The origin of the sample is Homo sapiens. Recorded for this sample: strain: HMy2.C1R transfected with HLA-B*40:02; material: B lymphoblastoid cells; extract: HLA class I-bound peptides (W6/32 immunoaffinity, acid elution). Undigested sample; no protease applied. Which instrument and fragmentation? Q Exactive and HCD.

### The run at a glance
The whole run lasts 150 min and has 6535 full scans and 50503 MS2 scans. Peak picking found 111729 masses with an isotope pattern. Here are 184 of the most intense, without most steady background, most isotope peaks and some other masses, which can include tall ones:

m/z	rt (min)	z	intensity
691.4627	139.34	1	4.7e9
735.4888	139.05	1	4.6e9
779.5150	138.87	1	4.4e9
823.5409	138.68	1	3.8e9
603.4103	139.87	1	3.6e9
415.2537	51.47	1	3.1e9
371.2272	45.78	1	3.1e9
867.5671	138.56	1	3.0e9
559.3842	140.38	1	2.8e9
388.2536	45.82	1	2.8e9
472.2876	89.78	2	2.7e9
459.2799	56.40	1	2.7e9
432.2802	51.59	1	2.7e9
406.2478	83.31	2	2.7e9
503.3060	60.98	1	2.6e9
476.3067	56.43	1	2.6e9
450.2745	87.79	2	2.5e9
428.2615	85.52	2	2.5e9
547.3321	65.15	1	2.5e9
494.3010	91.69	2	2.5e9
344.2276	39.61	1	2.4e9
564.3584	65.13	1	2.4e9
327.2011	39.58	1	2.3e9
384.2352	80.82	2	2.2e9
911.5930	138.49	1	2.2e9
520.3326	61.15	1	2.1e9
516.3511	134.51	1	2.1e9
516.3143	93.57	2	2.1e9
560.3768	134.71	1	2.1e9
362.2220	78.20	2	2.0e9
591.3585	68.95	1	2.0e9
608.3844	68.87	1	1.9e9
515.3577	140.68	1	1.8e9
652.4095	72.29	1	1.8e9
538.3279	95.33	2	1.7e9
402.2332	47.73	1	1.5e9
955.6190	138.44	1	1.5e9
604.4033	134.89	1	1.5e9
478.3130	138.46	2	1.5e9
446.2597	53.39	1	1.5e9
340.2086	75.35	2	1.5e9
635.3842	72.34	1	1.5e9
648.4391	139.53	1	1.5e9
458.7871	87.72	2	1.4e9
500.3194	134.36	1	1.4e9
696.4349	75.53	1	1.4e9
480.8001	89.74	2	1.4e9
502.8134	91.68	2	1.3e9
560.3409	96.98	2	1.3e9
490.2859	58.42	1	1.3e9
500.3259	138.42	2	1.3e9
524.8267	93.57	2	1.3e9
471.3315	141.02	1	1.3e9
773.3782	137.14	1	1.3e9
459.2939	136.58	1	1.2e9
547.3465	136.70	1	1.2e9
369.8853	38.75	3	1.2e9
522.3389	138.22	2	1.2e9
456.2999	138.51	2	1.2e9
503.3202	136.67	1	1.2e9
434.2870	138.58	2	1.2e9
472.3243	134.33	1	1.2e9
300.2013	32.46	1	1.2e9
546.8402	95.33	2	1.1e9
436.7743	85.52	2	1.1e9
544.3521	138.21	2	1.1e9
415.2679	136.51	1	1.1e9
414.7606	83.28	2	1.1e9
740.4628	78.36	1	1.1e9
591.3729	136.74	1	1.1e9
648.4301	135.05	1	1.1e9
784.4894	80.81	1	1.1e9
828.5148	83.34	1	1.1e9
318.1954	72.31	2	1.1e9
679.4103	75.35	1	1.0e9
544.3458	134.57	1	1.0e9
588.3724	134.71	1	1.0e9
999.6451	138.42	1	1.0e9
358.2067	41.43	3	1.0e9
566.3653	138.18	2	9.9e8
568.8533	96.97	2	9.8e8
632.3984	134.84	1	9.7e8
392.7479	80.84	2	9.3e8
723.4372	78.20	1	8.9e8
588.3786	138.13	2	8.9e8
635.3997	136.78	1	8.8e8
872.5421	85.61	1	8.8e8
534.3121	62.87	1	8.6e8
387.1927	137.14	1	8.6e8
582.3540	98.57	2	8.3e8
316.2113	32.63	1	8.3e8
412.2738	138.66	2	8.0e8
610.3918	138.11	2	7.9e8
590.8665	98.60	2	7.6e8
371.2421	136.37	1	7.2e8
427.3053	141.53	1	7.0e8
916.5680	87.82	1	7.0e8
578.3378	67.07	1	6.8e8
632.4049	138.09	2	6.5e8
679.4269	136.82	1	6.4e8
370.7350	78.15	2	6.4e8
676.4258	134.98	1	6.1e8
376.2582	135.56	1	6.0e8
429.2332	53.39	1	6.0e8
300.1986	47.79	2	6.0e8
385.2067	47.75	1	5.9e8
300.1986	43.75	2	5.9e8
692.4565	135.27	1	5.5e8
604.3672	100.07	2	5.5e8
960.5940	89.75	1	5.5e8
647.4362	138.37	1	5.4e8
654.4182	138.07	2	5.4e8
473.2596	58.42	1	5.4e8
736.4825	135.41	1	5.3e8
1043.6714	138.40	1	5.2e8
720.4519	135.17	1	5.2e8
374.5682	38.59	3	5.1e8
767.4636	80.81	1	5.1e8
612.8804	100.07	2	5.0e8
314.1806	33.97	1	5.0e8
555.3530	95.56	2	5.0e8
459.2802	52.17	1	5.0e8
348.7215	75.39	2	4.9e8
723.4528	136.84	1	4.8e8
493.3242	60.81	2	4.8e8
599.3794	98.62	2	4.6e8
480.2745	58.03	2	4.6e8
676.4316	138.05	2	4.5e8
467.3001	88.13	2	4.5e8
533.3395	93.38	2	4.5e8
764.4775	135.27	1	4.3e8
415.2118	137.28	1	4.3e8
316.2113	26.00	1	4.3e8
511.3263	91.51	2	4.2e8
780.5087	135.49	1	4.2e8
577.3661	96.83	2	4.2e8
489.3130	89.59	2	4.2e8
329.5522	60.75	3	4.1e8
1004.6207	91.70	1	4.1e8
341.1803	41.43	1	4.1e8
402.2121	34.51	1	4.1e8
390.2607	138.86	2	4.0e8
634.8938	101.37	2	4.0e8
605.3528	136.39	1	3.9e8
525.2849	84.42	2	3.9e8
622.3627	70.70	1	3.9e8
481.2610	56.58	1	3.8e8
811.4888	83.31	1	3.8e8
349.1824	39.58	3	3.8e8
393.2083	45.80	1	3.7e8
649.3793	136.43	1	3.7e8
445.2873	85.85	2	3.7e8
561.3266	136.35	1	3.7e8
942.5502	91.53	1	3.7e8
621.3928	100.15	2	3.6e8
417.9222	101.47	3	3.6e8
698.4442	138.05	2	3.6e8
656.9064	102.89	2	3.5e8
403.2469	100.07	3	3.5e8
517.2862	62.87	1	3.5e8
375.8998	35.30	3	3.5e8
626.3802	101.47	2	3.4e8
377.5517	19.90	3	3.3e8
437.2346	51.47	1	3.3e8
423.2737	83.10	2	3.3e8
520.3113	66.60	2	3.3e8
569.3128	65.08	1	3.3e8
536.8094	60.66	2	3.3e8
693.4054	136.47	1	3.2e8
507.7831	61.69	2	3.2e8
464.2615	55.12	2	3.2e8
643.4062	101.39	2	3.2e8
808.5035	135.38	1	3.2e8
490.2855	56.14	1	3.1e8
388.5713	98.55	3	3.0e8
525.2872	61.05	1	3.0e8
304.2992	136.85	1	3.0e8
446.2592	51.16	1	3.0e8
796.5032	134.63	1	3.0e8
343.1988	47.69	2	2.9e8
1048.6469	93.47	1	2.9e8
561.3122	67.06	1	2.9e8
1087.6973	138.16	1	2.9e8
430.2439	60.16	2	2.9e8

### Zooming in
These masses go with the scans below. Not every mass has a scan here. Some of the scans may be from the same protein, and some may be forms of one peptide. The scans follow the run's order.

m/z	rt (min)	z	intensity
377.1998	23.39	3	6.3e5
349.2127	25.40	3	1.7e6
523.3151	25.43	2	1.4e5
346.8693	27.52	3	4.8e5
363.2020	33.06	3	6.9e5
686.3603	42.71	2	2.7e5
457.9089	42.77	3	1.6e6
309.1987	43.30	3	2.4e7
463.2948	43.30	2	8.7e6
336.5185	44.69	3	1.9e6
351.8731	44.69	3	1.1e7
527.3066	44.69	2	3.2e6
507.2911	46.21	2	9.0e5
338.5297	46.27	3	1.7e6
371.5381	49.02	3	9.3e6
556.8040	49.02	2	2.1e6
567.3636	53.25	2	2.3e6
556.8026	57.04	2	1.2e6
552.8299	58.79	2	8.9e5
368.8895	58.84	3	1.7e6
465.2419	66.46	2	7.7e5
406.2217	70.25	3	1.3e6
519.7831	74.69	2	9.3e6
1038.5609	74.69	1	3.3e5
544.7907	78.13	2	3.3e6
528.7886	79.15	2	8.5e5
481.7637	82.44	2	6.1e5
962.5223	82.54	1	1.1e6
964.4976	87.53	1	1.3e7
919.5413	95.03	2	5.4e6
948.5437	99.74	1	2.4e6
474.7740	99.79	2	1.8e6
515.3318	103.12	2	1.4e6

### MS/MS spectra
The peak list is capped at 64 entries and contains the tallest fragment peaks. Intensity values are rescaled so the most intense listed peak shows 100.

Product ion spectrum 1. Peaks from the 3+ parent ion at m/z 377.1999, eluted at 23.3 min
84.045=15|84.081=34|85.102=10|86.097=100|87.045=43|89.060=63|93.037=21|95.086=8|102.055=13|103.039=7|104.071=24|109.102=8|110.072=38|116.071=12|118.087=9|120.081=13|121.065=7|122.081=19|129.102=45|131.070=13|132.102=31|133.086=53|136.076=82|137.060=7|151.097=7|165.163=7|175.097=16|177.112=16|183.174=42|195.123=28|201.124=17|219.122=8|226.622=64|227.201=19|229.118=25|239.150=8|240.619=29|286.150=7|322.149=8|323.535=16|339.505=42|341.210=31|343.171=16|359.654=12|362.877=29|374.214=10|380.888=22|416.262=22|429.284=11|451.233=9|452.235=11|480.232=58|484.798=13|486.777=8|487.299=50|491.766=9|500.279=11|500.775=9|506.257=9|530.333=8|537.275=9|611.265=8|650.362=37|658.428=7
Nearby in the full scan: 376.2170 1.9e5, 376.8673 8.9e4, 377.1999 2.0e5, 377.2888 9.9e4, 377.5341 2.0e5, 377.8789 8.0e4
Peak identities:
ion	m/z
y1 +L	132.102
y3 +QR	416.262
y4 +A	487.299
y5 +Y	650.362
b2 +RE	286.150
b3 +G	343.171
b4 +H	480.232
b4^2+	240.619
b5^2+ +Y	322.149
a4	452.235
imm E-H2O	84.045
imm L/I	86.097
imm E	102.055
imm H	110.072
imm Y	136.076
Plausible peptides: {"REGHYAQRL": "99%"}
From: Histone H2A-Bbd type 1 (H2AB1, P0C5Y9) (or a close relative)

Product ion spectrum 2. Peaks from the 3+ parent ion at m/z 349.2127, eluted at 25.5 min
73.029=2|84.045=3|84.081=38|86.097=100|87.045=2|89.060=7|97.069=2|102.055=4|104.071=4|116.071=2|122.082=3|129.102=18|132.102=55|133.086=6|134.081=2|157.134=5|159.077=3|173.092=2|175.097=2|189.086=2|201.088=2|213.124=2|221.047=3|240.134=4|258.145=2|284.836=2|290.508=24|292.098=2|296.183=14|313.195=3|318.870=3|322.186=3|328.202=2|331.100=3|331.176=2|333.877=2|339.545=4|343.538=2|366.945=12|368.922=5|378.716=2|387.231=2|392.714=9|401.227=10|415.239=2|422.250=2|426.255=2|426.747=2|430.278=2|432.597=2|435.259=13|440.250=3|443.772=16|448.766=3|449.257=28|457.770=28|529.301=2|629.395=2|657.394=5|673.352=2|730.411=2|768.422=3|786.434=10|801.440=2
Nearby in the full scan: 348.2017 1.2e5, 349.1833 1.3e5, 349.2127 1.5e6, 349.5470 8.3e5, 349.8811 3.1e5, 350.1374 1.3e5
Peak identities:
ion	m/z
y1 +L	132.102
b2 +KE	258.145
b6	730.411
b7 +A	801.440
b7^2+	401.227
b8^2+ +L	457.770
y6-NH3^2+	322.186
b2-H2O	240.134
b7-NH3^2+	392.714
b8-H2O^2+	448.766
b8-NH3^2+	449.257
parent-NH3^3+	343.538
int(EA-CO)	173.092
int(EA)	201.088
imm E-H2O	84.045
imm K-NH3	84.081
imm L/I	86.097
imm E	102.055
Plausible peptides: {"KEKSKEALL": "95%"}
From: Protein FAM161A (FAM161A, Q3B820)

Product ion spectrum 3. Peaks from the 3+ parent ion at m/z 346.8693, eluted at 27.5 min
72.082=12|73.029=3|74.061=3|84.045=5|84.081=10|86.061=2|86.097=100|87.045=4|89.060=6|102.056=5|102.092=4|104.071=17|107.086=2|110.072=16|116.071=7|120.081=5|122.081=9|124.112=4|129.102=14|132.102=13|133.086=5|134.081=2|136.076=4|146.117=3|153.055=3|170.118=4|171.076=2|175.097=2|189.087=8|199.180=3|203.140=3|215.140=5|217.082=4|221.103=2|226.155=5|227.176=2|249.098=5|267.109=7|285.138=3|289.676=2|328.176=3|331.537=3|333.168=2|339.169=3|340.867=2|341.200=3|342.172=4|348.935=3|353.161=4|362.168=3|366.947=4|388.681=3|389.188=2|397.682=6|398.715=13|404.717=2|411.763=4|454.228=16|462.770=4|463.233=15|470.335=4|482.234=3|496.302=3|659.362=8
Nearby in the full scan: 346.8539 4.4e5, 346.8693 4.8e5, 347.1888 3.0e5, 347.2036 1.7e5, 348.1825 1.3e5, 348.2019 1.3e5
Peak identities:
ion	m/z
y1 +L	132.102
y4 +PKL	470.335
y7^2+ +HKS	411.763
b2 +SE	217.082
b4 +HK	482.234
b5^2+ +S	285.138
y2-H2O	227.176
a2	189.087
parent-H2O^3+	340.867
imm E-H2O	84.045
imm K-NH3	84.081
imm L/I	86.097
imm E	102.056
imm H	110.072
Plausible peptides: {"SEHKSPKLL": "95%"}
From: Protein FAM161A (FAM161A, Q3B820)

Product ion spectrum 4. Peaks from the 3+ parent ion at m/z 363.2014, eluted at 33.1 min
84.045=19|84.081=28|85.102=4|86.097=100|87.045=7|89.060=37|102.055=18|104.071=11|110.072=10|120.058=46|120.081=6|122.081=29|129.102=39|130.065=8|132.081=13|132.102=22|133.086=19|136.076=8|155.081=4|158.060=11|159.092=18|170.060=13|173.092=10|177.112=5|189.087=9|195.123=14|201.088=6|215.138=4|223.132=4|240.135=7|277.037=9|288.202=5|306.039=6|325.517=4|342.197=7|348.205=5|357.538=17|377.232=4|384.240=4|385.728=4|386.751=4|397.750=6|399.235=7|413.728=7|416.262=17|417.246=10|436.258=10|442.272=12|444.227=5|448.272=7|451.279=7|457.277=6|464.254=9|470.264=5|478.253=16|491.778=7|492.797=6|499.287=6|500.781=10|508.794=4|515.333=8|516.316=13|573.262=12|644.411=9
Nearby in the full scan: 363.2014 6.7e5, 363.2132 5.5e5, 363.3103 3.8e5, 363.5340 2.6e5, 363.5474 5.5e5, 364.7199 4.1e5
Peak identities:
ion	m/z
y1 +L	132.102
y2 +R	288.202
y3 +Q	416.262
y4 +V	515.333
y7^2+ +RAE	436.258
y8^2+ +E	500.781
b4	444.227
b5 +E	573.262
y3-NH3	399.235
y8-H2O^2+	491.778
a2	189.087
imm E-H2O	84.045
imm L/I	86.097
imm E	102.055
Plausible peptides: {"SERAEVQRL": "99%"}
From: Radial spoke head protein 3 homolog (RSPH3, Q86UC2)

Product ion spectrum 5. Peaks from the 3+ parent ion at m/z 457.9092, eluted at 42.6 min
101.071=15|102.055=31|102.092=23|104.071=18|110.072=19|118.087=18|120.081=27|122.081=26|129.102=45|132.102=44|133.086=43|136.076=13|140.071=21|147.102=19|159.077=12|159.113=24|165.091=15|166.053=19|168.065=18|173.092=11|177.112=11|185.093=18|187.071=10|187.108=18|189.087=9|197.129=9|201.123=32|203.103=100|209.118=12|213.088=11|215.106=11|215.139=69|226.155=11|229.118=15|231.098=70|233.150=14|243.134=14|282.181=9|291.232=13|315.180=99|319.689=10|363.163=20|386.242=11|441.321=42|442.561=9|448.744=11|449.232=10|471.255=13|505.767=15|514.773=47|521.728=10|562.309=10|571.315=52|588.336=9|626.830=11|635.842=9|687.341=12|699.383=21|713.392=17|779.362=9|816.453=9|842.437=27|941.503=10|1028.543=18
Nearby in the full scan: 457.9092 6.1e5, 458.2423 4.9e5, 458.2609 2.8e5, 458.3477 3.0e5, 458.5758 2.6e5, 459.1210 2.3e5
Peak identities:
ion	m/z
y1 +L	132.102
y2 +T	233.150
y6	713.392
y7 +E	842.437
y8 +V	941.503
y8^2+	471.255
y9 +S	1028.543
y9^2+	514.773
y10^2+ +I	571.315
y11^2+ +E	635.842
b2 +TE	231.098
y2-H2O	215.139
y9-H2O^2+	505.767
y10-H2O^2+	562.309
y11-H2O^2+	626.830
b2-H2O	213.088
a2	203.103
imm Q	101.071
imm E	102.055
imm H	110.072
Plausible peptides: {"TEISVESKHQTL": "99%"}
From: Twinfilin-2 (TWF2, Q6IBS0)

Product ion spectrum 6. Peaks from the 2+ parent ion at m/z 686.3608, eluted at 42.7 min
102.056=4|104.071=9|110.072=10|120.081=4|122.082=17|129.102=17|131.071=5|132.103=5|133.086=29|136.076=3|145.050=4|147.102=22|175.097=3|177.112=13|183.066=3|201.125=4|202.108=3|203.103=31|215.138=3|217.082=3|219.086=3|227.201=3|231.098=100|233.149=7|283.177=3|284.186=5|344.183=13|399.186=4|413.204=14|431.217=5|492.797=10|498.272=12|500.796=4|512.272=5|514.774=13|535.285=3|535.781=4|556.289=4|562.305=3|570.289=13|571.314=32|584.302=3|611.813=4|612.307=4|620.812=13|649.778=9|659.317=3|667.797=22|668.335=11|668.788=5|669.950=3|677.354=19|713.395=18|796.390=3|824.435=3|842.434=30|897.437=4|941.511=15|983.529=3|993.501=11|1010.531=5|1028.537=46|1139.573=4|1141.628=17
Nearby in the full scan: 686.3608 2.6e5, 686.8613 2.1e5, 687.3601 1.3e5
Same neutral mass as scan 5, in a different charge state and at about the same time. Shared peaks include scan 5's y1, y2, y6, y7, y8, y9, y9^2+ and y10^2+.
Peak identities:
ion	m/z
y1 +L	132.103
y2 +T	233.149
y4 +HQ	498.272
y6 +SK	713.395
y7 +E	842.434
y8 +V	941.511
y9 +S	1028.537
y9^2+	514.774
y10 +I	1141.628
y10^2+	571.314
b2 +TE	231.098
b3 +I	344.183
b4 +S	431.217
b6 +VE	659.317
b10	1139.573
b10^2+	570.289
b11^2+ +T	620.812
y2-H2O	215.138
y7-H2O	824.435
y9-H2O	1010.531
y10-H2O^2+	562.305
b4-H2O	413.204
b5-H2O	512.272
b9-H2O	993.501
b11-H2O^2+	611.813
b11-NH3^2+	612.307
a2	203.103
parent-H2O^2+	677.354
int(IS)	201.125
int(ES)	217.082
imm E	102.056
imm H	110.072
Plausible peptides: {"TEISVESKHQTL": "99%"}
From: Twinfilin-2 (TWF2, Q6IBS0)

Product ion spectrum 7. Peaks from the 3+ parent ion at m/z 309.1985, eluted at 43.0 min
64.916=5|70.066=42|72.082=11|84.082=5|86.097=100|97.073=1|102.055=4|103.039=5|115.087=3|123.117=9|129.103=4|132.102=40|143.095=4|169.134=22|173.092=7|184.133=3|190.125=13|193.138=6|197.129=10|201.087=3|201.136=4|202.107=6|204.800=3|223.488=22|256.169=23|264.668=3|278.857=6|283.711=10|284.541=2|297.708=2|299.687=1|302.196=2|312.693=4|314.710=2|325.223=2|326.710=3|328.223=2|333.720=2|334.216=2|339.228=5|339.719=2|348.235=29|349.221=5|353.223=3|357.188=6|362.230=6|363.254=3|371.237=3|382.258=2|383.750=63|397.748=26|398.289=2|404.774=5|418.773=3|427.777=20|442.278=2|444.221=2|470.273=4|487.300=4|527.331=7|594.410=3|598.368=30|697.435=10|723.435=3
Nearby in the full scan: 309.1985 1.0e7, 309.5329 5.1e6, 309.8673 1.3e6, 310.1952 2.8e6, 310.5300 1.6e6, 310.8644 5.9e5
Peak identities:
ion	m/z
y1 +L	132.102
y3 +PV	328.223
y6^2+ +RIK	363.254
y7^2+ +E	427.777
b2 +AE	201.087
b3 +R	357.188
b4 +I	470.273
b5 +K	598.368
b5^2+	299.687
b7^2+ +PV	397.748
y7-H2O^2+	418.773
a2	173.092
a4	442.278
int(PV-CO)	169.134
int(PV)	197.129
int(KPV)	325.223
int(RIK)	398.289
int(ERIK)	527.331
imm P	70.066
imm V	72.082
imm K-NH3	84.082
imm L/I	86.097
imm E	102.055
Plausible peptides: {"AERIKPVL": "99%"}
From: Elongation factor 2 (EEF2, P13639)

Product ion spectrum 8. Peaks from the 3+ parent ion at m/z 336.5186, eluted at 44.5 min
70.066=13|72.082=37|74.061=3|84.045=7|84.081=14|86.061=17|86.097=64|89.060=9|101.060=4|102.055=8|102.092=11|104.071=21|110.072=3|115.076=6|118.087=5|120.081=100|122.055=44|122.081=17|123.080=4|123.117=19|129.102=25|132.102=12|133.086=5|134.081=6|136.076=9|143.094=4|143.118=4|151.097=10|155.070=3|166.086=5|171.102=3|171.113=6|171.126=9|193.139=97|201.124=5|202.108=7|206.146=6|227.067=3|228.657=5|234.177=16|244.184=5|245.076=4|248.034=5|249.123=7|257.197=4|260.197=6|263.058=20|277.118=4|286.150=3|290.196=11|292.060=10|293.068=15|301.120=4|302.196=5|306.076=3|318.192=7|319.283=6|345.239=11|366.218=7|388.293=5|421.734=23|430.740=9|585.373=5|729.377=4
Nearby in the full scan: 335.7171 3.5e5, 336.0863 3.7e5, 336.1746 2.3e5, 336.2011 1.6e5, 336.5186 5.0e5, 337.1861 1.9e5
Peak identities:
ion	m/z
y1 +L	132.102
y2 +K	260.197
y3 +K	388.293
y4^2+ +V	244.184
y6^2+ +DE	366.218
y7^2+ +E	430.740
b2 +FE	277.118
y7-H2O^2+	421.734
a2	249.123
imm V	72.082
imm E-H2O	84.045
imm K-NH3	84.081
imm L/I	86.097
imm E	102.055
imm F	120.081
Plausible peptides: {"FEDEVKKL": "99%"}
From: eIF5-mimic protein 2 (BZW1, Q7L1Q6)

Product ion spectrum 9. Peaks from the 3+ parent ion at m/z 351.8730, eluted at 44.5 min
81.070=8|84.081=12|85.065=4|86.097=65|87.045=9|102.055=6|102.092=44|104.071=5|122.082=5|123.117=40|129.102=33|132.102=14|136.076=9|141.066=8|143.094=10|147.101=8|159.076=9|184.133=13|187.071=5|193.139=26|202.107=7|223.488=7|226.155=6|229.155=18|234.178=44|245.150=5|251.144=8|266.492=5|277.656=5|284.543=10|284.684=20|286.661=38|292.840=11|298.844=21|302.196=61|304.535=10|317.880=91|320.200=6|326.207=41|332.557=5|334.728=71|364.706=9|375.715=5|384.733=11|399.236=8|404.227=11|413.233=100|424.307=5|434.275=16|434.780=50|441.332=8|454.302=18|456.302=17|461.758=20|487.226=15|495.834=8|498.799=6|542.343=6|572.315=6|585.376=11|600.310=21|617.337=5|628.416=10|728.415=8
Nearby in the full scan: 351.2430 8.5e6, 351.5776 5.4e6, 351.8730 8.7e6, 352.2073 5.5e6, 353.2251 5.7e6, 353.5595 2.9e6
Peak identities:
ion	m/z
y1 +L	132.102
y2 +P	229.155
y3 +P	326.207
y4 +K	454.302
y8^2+	434.275
y9^2+ +E	498.799
b2 +GE	187.071
b5 +RSG	487.226
b6 +L	600.310
b7^2+ +K	364.706
b8^2+ +P	413.233
b9^2+ +P	461.758
b8-H2O^2+	404.227
a2	159.076
a6	572.315
imm K-NH3	84.081
imm L/I	86.097
imm E	102.055
Plausible peptides: {"GERSGLKPPL": "99%"}
From: Transforming acidic coiled-coil-containing protein 3 (TACC3, Q9Y6A5)

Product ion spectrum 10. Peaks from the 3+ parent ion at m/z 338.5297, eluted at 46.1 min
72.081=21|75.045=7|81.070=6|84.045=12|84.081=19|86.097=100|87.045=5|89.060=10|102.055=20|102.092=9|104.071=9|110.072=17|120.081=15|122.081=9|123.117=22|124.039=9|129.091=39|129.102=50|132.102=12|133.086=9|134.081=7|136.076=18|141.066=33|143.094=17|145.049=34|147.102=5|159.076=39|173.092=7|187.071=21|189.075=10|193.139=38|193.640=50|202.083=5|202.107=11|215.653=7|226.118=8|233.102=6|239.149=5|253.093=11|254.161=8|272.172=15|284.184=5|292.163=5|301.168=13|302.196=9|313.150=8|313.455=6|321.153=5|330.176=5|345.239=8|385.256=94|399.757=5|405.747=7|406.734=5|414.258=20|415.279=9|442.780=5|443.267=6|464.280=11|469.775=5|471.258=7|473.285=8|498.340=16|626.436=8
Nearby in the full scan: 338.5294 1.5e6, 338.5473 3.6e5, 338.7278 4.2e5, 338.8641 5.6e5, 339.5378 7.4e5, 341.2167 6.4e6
Peak identities:
ion	m/z
y1 +L	132.102
y3 +PR	385.256
y4 +I	498.340
y5 +K	626.436
y7^2+ +SN	414.258
b2 +GE	187.071
y7-NH3^2+	405.747
y8-H2O^2+	469.775
a2	159.076
int(SNK)	330.176
imm E-H2O	84.045
imm K-NH3	84.081
imm L/I	86.097
imm E	102.055
Plausible peptides: {"GESNKIPRL": "99%"}
From: Serglycin (SRGN, P10124)

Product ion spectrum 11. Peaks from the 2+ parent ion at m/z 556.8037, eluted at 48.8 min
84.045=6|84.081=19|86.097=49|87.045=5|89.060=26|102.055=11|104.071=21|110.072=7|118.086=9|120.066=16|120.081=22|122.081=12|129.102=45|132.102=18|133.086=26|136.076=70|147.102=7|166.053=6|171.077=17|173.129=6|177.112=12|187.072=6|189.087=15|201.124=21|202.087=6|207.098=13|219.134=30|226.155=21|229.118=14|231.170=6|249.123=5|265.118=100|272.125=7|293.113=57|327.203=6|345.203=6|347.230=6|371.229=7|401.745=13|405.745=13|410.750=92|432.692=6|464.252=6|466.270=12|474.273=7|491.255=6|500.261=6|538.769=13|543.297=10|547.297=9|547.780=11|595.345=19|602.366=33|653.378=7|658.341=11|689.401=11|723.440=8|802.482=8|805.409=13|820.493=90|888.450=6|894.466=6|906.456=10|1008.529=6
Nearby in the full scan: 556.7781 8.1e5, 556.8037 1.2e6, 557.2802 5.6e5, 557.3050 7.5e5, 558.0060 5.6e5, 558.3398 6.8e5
Peak identities:
ion	m/z
y1 +L	132.102
y2 +S	219.134
y3 +K	347.230
y5 +TF	595.345
y6 +K	723.440
y7 +P	820.493
y7^2+	410.750
b2 +YE	293.113
b7	894.466
b8^2+ +S	491.255
y2-H2O	201.124
y7-H2O	802.482
y7-H2O^2+	401.745
y8-H2O^2+	466.270
a2	265.118
int(PK)	226.155
int(TF)	249.123
int(PKT)	327.203
int(TFKS)	464.252
int(PKTF)	474.273
int(PKTFK)	602.366
int(PKTFKS)	689.401
imm E-H2O	84.045
imm K-NH3	84.081
imm L/I	86.097
imm E	102.055
imm F	120.081
imm Y	136.076
Plausible peptides: {"YEPKTFKSL": "99%"}
From: Large ribosomal subunit protein bL20m (MRPL20, Q9BYC9)

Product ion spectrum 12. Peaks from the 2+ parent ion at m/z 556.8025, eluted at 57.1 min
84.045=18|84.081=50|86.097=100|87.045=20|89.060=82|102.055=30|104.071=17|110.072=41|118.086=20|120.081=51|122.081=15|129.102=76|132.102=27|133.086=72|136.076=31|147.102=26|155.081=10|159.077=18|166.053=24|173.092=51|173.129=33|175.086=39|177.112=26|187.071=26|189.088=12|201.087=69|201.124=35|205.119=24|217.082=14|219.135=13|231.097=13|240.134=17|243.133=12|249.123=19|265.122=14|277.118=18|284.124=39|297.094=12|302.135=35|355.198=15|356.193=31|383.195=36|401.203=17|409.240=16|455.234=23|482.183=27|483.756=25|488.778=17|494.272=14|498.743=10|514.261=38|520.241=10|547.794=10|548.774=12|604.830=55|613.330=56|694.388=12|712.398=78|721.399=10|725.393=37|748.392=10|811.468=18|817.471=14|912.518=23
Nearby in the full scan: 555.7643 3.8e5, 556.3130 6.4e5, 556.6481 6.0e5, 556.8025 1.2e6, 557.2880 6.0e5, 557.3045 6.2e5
Peak identities:
ion	m/z
y1 +L	132.102
y2 +S	219.135
y3 +H	356.193
y5 +SA	514.261
y6 +V	613.330
y7 +V	712.398
y8 +V	811.468
y9 +T	912.518
b2 +AE	201.087
b3 +T	302.135
b4 +V	401.203
y2-H2O	201.124
y7-H2O	694.388
b3-H2O	284.124
b4-H2O	383.195
a2	173.092
parent-H2O^2+	547.794
imm E-H2O	84.045
imm L/I	86.097
imm E	102.055
imm H	110.072
Plausible peptides: {"AETVVVSAHSL": "99%"}
From: Serine/threonine-protein kinase WNK1 (WNK1, Q9H4A3)

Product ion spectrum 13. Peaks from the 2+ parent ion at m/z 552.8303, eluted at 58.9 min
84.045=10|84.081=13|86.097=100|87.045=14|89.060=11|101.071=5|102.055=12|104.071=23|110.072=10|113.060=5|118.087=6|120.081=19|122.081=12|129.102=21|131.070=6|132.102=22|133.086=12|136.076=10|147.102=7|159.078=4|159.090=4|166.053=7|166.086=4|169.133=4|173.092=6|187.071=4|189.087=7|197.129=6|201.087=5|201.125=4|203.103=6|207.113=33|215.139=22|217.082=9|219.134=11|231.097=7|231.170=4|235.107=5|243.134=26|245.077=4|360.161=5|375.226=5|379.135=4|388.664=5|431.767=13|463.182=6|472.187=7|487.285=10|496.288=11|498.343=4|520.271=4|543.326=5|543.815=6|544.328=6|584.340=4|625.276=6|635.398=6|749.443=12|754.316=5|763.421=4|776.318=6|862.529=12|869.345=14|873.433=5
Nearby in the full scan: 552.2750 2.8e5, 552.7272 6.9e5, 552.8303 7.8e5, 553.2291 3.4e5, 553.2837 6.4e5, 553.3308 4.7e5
Peak identities:
ion	m/z
y1 +L	132.102
y4 +RPL	498.343
y5 +H	635.398
y6 +N	749.443
y6^2+	375.226
y7 +I	862.529
y7^2+	431.767
y8^2+ +E	496.288
b2 +IE	243.134
b6	763.421
b8^2+ +PL	487.285
a2	215.139
imm E-H2O	84.045
imm L/I	86.097
imm E	102.055
imm H	110.072
Plausible peptides: {"IEINHRPLL": "99%"}
From: Outer kinetochore KNL1 complex subunit KNL1 (KNL1, Q8NG31)

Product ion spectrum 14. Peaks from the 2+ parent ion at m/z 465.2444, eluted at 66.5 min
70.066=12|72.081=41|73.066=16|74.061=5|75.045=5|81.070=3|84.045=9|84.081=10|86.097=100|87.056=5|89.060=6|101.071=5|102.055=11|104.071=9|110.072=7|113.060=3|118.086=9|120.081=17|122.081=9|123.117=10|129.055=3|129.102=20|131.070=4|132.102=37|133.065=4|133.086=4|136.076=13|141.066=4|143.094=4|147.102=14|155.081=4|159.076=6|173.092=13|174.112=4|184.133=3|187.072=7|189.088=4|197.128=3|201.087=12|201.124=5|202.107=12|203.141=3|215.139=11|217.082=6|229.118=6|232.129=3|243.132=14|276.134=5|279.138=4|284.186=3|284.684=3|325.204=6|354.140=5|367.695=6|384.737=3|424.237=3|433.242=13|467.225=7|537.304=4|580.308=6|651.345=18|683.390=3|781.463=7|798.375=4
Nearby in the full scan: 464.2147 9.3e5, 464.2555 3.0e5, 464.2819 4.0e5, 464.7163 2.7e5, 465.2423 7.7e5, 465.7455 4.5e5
Peak identities:
ion	m/z
y1 +L	132.102
y2 +M[+15.9949]	279.138
b2 +TD	217.082
b3 +H	354.140
b4 +L	467.225
b5 +I	580.308
b6 +A	651.345
b7 +M[+15.9949]	798.375
y2-CH4SO	215.139
a1	74.061
a2	189.088
parent-CH4SO^2+	433.242
imm L/I	86.097
imm H	110.072
Plausible peptides: {"TDHLIAM[+15.9949]L": "90%"}
From: Armadillo repeat-containing protein 8 (ARMC8, Q8IUR7)

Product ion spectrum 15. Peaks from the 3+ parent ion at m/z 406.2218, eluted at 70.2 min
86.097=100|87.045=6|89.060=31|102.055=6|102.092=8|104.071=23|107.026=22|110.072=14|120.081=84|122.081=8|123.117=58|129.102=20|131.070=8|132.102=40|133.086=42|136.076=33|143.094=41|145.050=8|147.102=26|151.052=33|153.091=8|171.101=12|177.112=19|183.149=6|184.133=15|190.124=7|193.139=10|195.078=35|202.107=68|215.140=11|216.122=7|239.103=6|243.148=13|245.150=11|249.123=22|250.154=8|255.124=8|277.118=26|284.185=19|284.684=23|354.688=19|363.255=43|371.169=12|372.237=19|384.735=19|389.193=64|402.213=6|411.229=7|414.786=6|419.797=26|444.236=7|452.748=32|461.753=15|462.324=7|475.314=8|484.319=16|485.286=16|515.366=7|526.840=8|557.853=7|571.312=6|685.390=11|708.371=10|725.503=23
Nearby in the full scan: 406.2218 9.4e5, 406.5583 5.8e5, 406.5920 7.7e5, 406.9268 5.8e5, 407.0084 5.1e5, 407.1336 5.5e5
Peak identities:
ion	m/z
y1 +L	132.102
b5	571.312
b6 +H	708.371
b6^2+	354.688
b7^2+ +L	411.229
b8^2+ +T	461.753
b8-H2O^2+	452.748
imm L/I	86.097
imm E	102.055
imm H	110.072
imm Y	136.076
Plausible peptides: {"KEAELHLTYL": "90%"}
From: RING finger protein 214 (RNF214, Q8ND24)

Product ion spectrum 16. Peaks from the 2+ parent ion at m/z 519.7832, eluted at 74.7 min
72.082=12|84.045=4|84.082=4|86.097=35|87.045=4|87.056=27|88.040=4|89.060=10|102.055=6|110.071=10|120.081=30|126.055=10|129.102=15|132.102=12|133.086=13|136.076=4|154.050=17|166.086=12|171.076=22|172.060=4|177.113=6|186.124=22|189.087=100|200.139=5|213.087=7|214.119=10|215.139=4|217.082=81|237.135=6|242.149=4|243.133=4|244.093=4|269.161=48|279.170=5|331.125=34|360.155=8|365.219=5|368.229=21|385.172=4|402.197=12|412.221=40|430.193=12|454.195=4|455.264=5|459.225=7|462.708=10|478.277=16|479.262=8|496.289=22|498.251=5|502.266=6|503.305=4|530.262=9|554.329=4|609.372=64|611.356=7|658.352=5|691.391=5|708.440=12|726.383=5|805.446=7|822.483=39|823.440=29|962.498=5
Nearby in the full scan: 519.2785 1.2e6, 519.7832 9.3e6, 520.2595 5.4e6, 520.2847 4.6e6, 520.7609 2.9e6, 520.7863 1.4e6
Peak identities:
ion	m/z
y1 +L	132.102
y2 +H	269.161
y3 +V	368.229
y4 +Q	496.289
y5 +L	609.372
y6 +V	708.440
y7 +N	822.483
b2 +SE	217.082
b3 +N	331.125
b4 +V	430.193
y4-H2O	478.277
y4-NH3	479.262
a2	189.087
a4	402.197
int(NV-CO)	186.124
int(NV)	214.119
int(VH)	237.135
int(LQ)	242.149
int(EN)	244.093
int(NVLQ)	455.264
imm V	72.082
imm E-H2O	84.045
imm L/I	86.097
imm N	87.056
imm E	102.055
imm H	110.071
Plausible peptides: {"SENVLQVHL": "99%"}
From: Origin recognition complex subunit 4 (ORC4, O43929)

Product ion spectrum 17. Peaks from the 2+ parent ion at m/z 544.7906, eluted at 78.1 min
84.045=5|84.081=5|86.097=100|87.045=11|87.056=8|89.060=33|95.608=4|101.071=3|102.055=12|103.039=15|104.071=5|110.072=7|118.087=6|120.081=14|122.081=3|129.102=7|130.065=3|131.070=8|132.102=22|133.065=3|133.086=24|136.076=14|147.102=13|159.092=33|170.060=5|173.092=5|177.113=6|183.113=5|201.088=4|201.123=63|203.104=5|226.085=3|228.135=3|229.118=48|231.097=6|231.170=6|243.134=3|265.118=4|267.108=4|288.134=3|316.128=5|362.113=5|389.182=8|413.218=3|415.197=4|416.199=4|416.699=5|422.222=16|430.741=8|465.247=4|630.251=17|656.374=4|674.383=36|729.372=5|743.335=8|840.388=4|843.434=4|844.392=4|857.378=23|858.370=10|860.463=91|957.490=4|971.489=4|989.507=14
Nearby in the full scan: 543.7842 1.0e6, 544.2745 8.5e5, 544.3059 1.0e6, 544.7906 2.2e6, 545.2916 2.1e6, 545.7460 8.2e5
Peak identities:
ion	m/z
y1 +L	132.102
y6	674.383
y7 +W	860.463
y8 +E	989.507
b2 +VE	229.118
b3 +W	415.197
b7	844.392
y6-H2O	656.374
y7-NH3	843.434
y7-NH3^2+	422.222
y8-H2O	971.489
a2	201.123
int(EW-CO)	288.134
int(EW)	316.128
imm E-H2O	84.045
imm L/I	86.097
imm E	102.055
imm W	159.092
Plausible peptides: {"VEWEGRSLL": "99%"}
From: Elongator complex protein 5 (ELP5, Q8TE02)

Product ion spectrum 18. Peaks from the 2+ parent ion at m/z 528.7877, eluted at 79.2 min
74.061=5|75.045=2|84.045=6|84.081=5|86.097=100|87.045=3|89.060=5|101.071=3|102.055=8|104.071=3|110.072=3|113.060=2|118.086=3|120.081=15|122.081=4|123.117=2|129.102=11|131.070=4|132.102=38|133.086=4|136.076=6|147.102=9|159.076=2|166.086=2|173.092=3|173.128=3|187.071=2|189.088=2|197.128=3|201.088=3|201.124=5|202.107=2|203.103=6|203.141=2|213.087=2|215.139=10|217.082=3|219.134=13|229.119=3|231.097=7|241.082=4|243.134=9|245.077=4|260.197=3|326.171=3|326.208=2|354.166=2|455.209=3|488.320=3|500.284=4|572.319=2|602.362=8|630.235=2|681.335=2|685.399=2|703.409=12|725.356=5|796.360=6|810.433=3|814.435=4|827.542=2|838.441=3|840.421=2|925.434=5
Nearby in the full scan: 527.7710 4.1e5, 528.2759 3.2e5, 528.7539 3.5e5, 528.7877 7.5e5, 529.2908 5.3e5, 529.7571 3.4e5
Peak identities:
ion	m/z
y1 +L	132.102
y2 +S	219.134
y4 +RL	488.320
y5 +N	602.362
y6 +T	703.409
b2 +[-17.0265]-QE	241.082
b3 +I	354.166
b4 +T	455.209
b6 +NR	725.356
b7 +L	838.441
y2-H2O	201.124
y6-H2O	685.399
a1	84.045
a2	213.087
a3	326.171
int(IT-H2O)	197.128
int(IT)	215.139
int(EI)	243.134
imm T	74.061
imm L/I	86.097
imm Q	101.071
imm E	102.055
Plausible peptides: {"[-17.0265]-QEITNRLSL": "99%"}
From: Interferon-induced GTP-binding protein Mx2 (MX2, P20592)

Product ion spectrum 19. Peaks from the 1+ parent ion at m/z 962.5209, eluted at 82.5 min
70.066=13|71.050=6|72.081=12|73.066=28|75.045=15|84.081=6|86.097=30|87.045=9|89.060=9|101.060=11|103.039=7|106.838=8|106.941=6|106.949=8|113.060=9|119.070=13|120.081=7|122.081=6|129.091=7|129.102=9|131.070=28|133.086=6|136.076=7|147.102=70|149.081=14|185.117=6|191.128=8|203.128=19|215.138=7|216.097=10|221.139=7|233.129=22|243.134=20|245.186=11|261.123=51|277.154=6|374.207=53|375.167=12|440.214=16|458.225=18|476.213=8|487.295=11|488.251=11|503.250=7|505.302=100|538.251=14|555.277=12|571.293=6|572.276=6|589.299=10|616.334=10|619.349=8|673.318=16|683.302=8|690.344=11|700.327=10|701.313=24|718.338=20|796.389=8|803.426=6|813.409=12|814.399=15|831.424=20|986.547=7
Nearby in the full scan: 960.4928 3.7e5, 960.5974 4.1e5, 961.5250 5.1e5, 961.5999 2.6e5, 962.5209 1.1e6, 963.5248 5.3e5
Peak identities:
ion	m/z
y2 +LL	245.186
y4 +PY	505.302
y5 +N	619.349
b2 +LE	243.134
b4 +TN	458.225
b5 +P	555.277
b6 +Y	718.338
b7 +L	831.424
y4-H2O	487.295
b4-H2O	440.214
b5-NH3	538.251
b6-H2O	700.327
b6-NH3	701.313
b7-H2O	813.409
b7-NH3	814.399
a2	215.138
a6	690.344
a7	803.426
int(PYL)	374.207
int(NPY)	375.167
int(TNPY)	476.213
int(NPYL)	488.251
imm P	70.066
imm L/I	86.097
imm Y	136.076
Plausible peptides: {"LETNPYLL": "95%"}
From: Putative lipid scramblase CLPTM1 (CLPTM1, O96005)

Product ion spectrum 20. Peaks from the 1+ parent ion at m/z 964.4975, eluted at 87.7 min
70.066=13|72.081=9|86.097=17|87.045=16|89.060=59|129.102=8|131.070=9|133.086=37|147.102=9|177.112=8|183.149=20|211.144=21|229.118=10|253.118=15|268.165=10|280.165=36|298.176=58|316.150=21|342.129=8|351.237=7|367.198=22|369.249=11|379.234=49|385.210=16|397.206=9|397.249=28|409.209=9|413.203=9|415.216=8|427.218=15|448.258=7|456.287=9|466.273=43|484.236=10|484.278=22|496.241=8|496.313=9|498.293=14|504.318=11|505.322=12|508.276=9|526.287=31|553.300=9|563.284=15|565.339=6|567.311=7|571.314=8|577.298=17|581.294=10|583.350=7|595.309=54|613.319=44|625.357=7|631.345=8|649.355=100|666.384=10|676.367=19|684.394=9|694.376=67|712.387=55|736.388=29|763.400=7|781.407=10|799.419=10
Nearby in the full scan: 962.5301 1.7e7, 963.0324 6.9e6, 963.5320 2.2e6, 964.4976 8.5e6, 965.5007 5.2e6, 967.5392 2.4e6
Peak identities:
ion	m/z
y2 +SF	253.118
y6	649.355
y7 +S	736.388
b2 +VE	229.118
b3 +S	316.150
b4 +P	413.203
b5 +L	526.287
b6 +S	613.319
b7 +V	712.387
b8 +S	799.419
y6-H2O	631.345
b5-H2O	508.276
b6-H2O	595.309
b7-H2O	694.376
b8-H2O	781.407
a4	385.210
a5	498.293
a7	684.394
int(PL-CO)	183.149
int(PL)	211.144
int(SPL-H2O)	280.165
int(SPL)	298.176
int(ESPL)	427.218
int(PLSVS)	484.278
imm P	70.066
imm V	72.081
imm L/I	86.097
Plausible peptides: {"VESPLSVSF": "99%"}
From: E3 ubiquitin-protein transferase RMND5A (RMND5A, Q9H871) (or a close relative)

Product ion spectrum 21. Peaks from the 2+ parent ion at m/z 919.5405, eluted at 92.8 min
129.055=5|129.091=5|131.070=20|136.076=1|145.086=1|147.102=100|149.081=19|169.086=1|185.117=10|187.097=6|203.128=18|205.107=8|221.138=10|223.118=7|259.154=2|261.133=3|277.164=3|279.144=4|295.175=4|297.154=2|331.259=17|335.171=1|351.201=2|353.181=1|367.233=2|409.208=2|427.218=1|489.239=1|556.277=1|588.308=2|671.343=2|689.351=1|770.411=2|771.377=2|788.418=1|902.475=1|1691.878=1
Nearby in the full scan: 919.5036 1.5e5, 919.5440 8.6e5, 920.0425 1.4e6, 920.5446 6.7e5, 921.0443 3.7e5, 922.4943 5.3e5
Peak identities: nothing assigned
Plausible peptides: unknown

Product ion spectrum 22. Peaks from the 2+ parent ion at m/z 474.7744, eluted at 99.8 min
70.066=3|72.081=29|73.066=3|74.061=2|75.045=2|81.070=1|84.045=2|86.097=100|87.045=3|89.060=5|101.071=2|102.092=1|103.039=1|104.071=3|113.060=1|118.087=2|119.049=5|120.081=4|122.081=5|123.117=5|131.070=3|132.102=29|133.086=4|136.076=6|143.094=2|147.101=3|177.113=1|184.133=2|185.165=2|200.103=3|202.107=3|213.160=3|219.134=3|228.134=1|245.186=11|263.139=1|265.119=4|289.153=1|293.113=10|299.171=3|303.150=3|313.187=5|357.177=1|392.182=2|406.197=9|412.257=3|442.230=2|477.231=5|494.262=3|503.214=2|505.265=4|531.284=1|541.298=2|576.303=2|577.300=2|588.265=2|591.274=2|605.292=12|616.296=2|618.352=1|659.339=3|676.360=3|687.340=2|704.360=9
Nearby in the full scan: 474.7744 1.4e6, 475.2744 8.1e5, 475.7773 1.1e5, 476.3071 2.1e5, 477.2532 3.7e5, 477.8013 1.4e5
Peak identities:
ion	m/z
y1 +L	132.102
y2 +L	245.186
b2 +YE	293.113
b3 +L	406.197
b4 +A	477.231
b5 +Q	605.292
b6 +V	704.360
b5-NH3	588.265
b6-NH3	687.340
a2	265.119
a5	577.300
int(VL-CO)	185.165
int(AQ)	200.103
int(VL)	213.160
int(QV)	228.134
int(AQV)	299.171
int(LAQ)	313.187
int(LAQV)	412.257
int(ELAQ)	442.230
imm V	72.081
imm E-H2O	84.045
imm L/I	86.097
imm Q	101.071
imm Y	136.076
Plausible peptides: {"YELAQVLL": "98%"}
From: Ankyrin repeat and KH domain-containing protein 1 (ANKHD1, Q8IWZ3) (or a close relative)

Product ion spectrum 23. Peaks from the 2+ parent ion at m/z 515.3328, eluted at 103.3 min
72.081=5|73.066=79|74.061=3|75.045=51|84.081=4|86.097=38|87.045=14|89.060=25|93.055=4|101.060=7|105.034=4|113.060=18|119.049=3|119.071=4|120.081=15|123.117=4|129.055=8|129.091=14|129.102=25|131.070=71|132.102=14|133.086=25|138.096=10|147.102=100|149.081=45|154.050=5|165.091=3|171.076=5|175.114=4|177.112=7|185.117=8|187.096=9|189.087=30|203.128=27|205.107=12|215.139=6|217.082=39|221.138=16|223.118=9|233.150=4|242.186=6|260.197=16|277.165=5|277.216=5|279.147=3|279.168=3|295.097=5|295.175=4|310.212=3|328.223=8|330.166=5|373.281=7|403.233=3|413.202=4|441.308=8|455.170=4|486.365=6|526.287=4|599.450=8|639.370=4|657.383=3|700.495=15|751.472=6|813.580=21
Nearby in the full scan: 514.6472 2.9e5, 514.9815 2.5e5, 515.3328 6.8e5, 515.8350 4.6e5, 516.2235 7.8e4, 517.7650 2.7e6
Peak identities:
ion	m/z
y1 +I	132.102
y2 +K	260.197
y3 +L	373.281
y4 +L	486.365
y5 +L	599.450
y6 +T	700.495
y7 +L	813.580
b2 +SE	217.082
b3 +L	330.166
b6 +TLL	657.383
y2-H2O	242.186
b4-H2O	413.202
b5-H2O	526.287
b6-H2O	639.370
a2	189.087
int(LTL-H2O)	310.212
int(LTL)	328.223
int(LTLL)	441.308
imm T	74.061
imm K-NH3	84.081
imm L/I	86.097
Plausible peptides: {"SELTLLLKI": "99%"}
From: eIF5-mimic protein 2 (BZW1, Q7L1Q6)

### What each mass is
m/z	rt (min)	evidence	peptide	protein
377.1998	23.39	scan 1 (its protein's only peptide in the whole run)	REGHYAQRL	H2AB1 (or a close relative) (rests on one peptide)
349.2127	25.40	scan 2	KEKSKEALL	FAM161A
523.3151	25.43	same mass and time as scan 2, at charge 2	KEKSKEALL	FAM161A
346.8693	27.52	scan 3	SEHKSPKLL	FAM161A
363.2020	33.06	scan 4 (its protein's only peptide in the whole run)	SERAEVQRL	RSPH3 (rests on one peptide)
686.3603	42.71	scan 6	TEISVESKHQTL	TWF2
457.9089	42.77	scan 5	TEISVESKHQTL	TWF2
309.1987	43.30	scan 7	AERIKPVL	EEF2
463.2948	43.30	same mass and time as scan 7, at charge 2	AERIKPVL	EEF2
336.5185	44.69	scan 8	FEDEVKKL	BZW1
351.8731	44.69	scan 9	GERSGLKPPL	TACC3
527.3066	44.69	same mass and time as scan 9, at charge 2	GERSGLKPPL	TACC3
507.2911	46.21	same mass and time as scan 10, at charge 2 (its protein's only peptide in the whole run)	GESNKIPRL	SRGN (rests on one peptide)
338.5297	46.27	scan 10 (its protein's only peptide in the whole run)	GESNKIPRL	SRGN (rests on one peptide)
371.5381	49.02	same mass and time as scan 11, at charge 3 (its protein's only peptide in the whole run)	YEPKTFKSL	MRPL20 (rests on one peptide)
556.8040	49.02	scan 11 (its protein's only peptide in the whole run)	YEPKTFKSL	MRPL20 (rests on one peptide)
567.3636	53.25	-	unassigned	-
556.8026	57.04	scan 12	AETVVVSAHSL	WNK1
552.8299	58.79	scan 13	IEINHRPLL	KNL1
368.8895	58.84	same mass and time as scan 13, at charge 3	IEINHRPLL	KNL1
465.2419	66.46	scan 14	TDHLIAM[+15.9949]L	ARMC8
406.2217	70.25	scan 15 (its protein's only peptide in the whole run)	KEAELHLTYL	RNF214 (rests on one peptide)
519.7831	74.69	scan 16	SENVLQVHL	ORC4
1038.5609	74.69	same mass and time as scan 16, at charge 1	SENVLQVHL	ORC4
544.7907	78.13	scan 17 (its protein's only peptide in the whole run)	VEWEGRSLL	ELP5 (rests on one peptide)
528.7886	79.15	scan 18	[-17.0265]-QEITNRLSL	MX2
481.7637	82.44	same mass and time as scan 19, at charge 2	LETNPYLL	CLPTM1
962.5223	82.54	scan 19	LETNPYLL	CLPTM1
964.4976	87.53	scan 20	VESPLSVSF	RMND5A (or a close relative)
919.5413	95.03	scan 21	unassigned	-
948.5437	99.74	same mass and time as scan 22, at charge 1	YELAQVLL	ANKHD1 (or a close relative)
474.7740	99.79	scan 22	YELAQVLL	ANKHD1 (or a close relative)
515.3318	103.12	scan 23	SELTLLLKI	BZW1

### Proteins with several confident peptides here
- Scans 2 and 3: 2 peptides of Protein FAM161A (FAM161A, Q3B820). These scans cover residues 311-319 and 443-451 of its 660 residues.
- Scans 8 and 23: 2 peptides of eIF5-mimic protein 2 (BZW1, Q7L1Q6). These scans cover residues 128-135 and 337-345 of its 419 residues.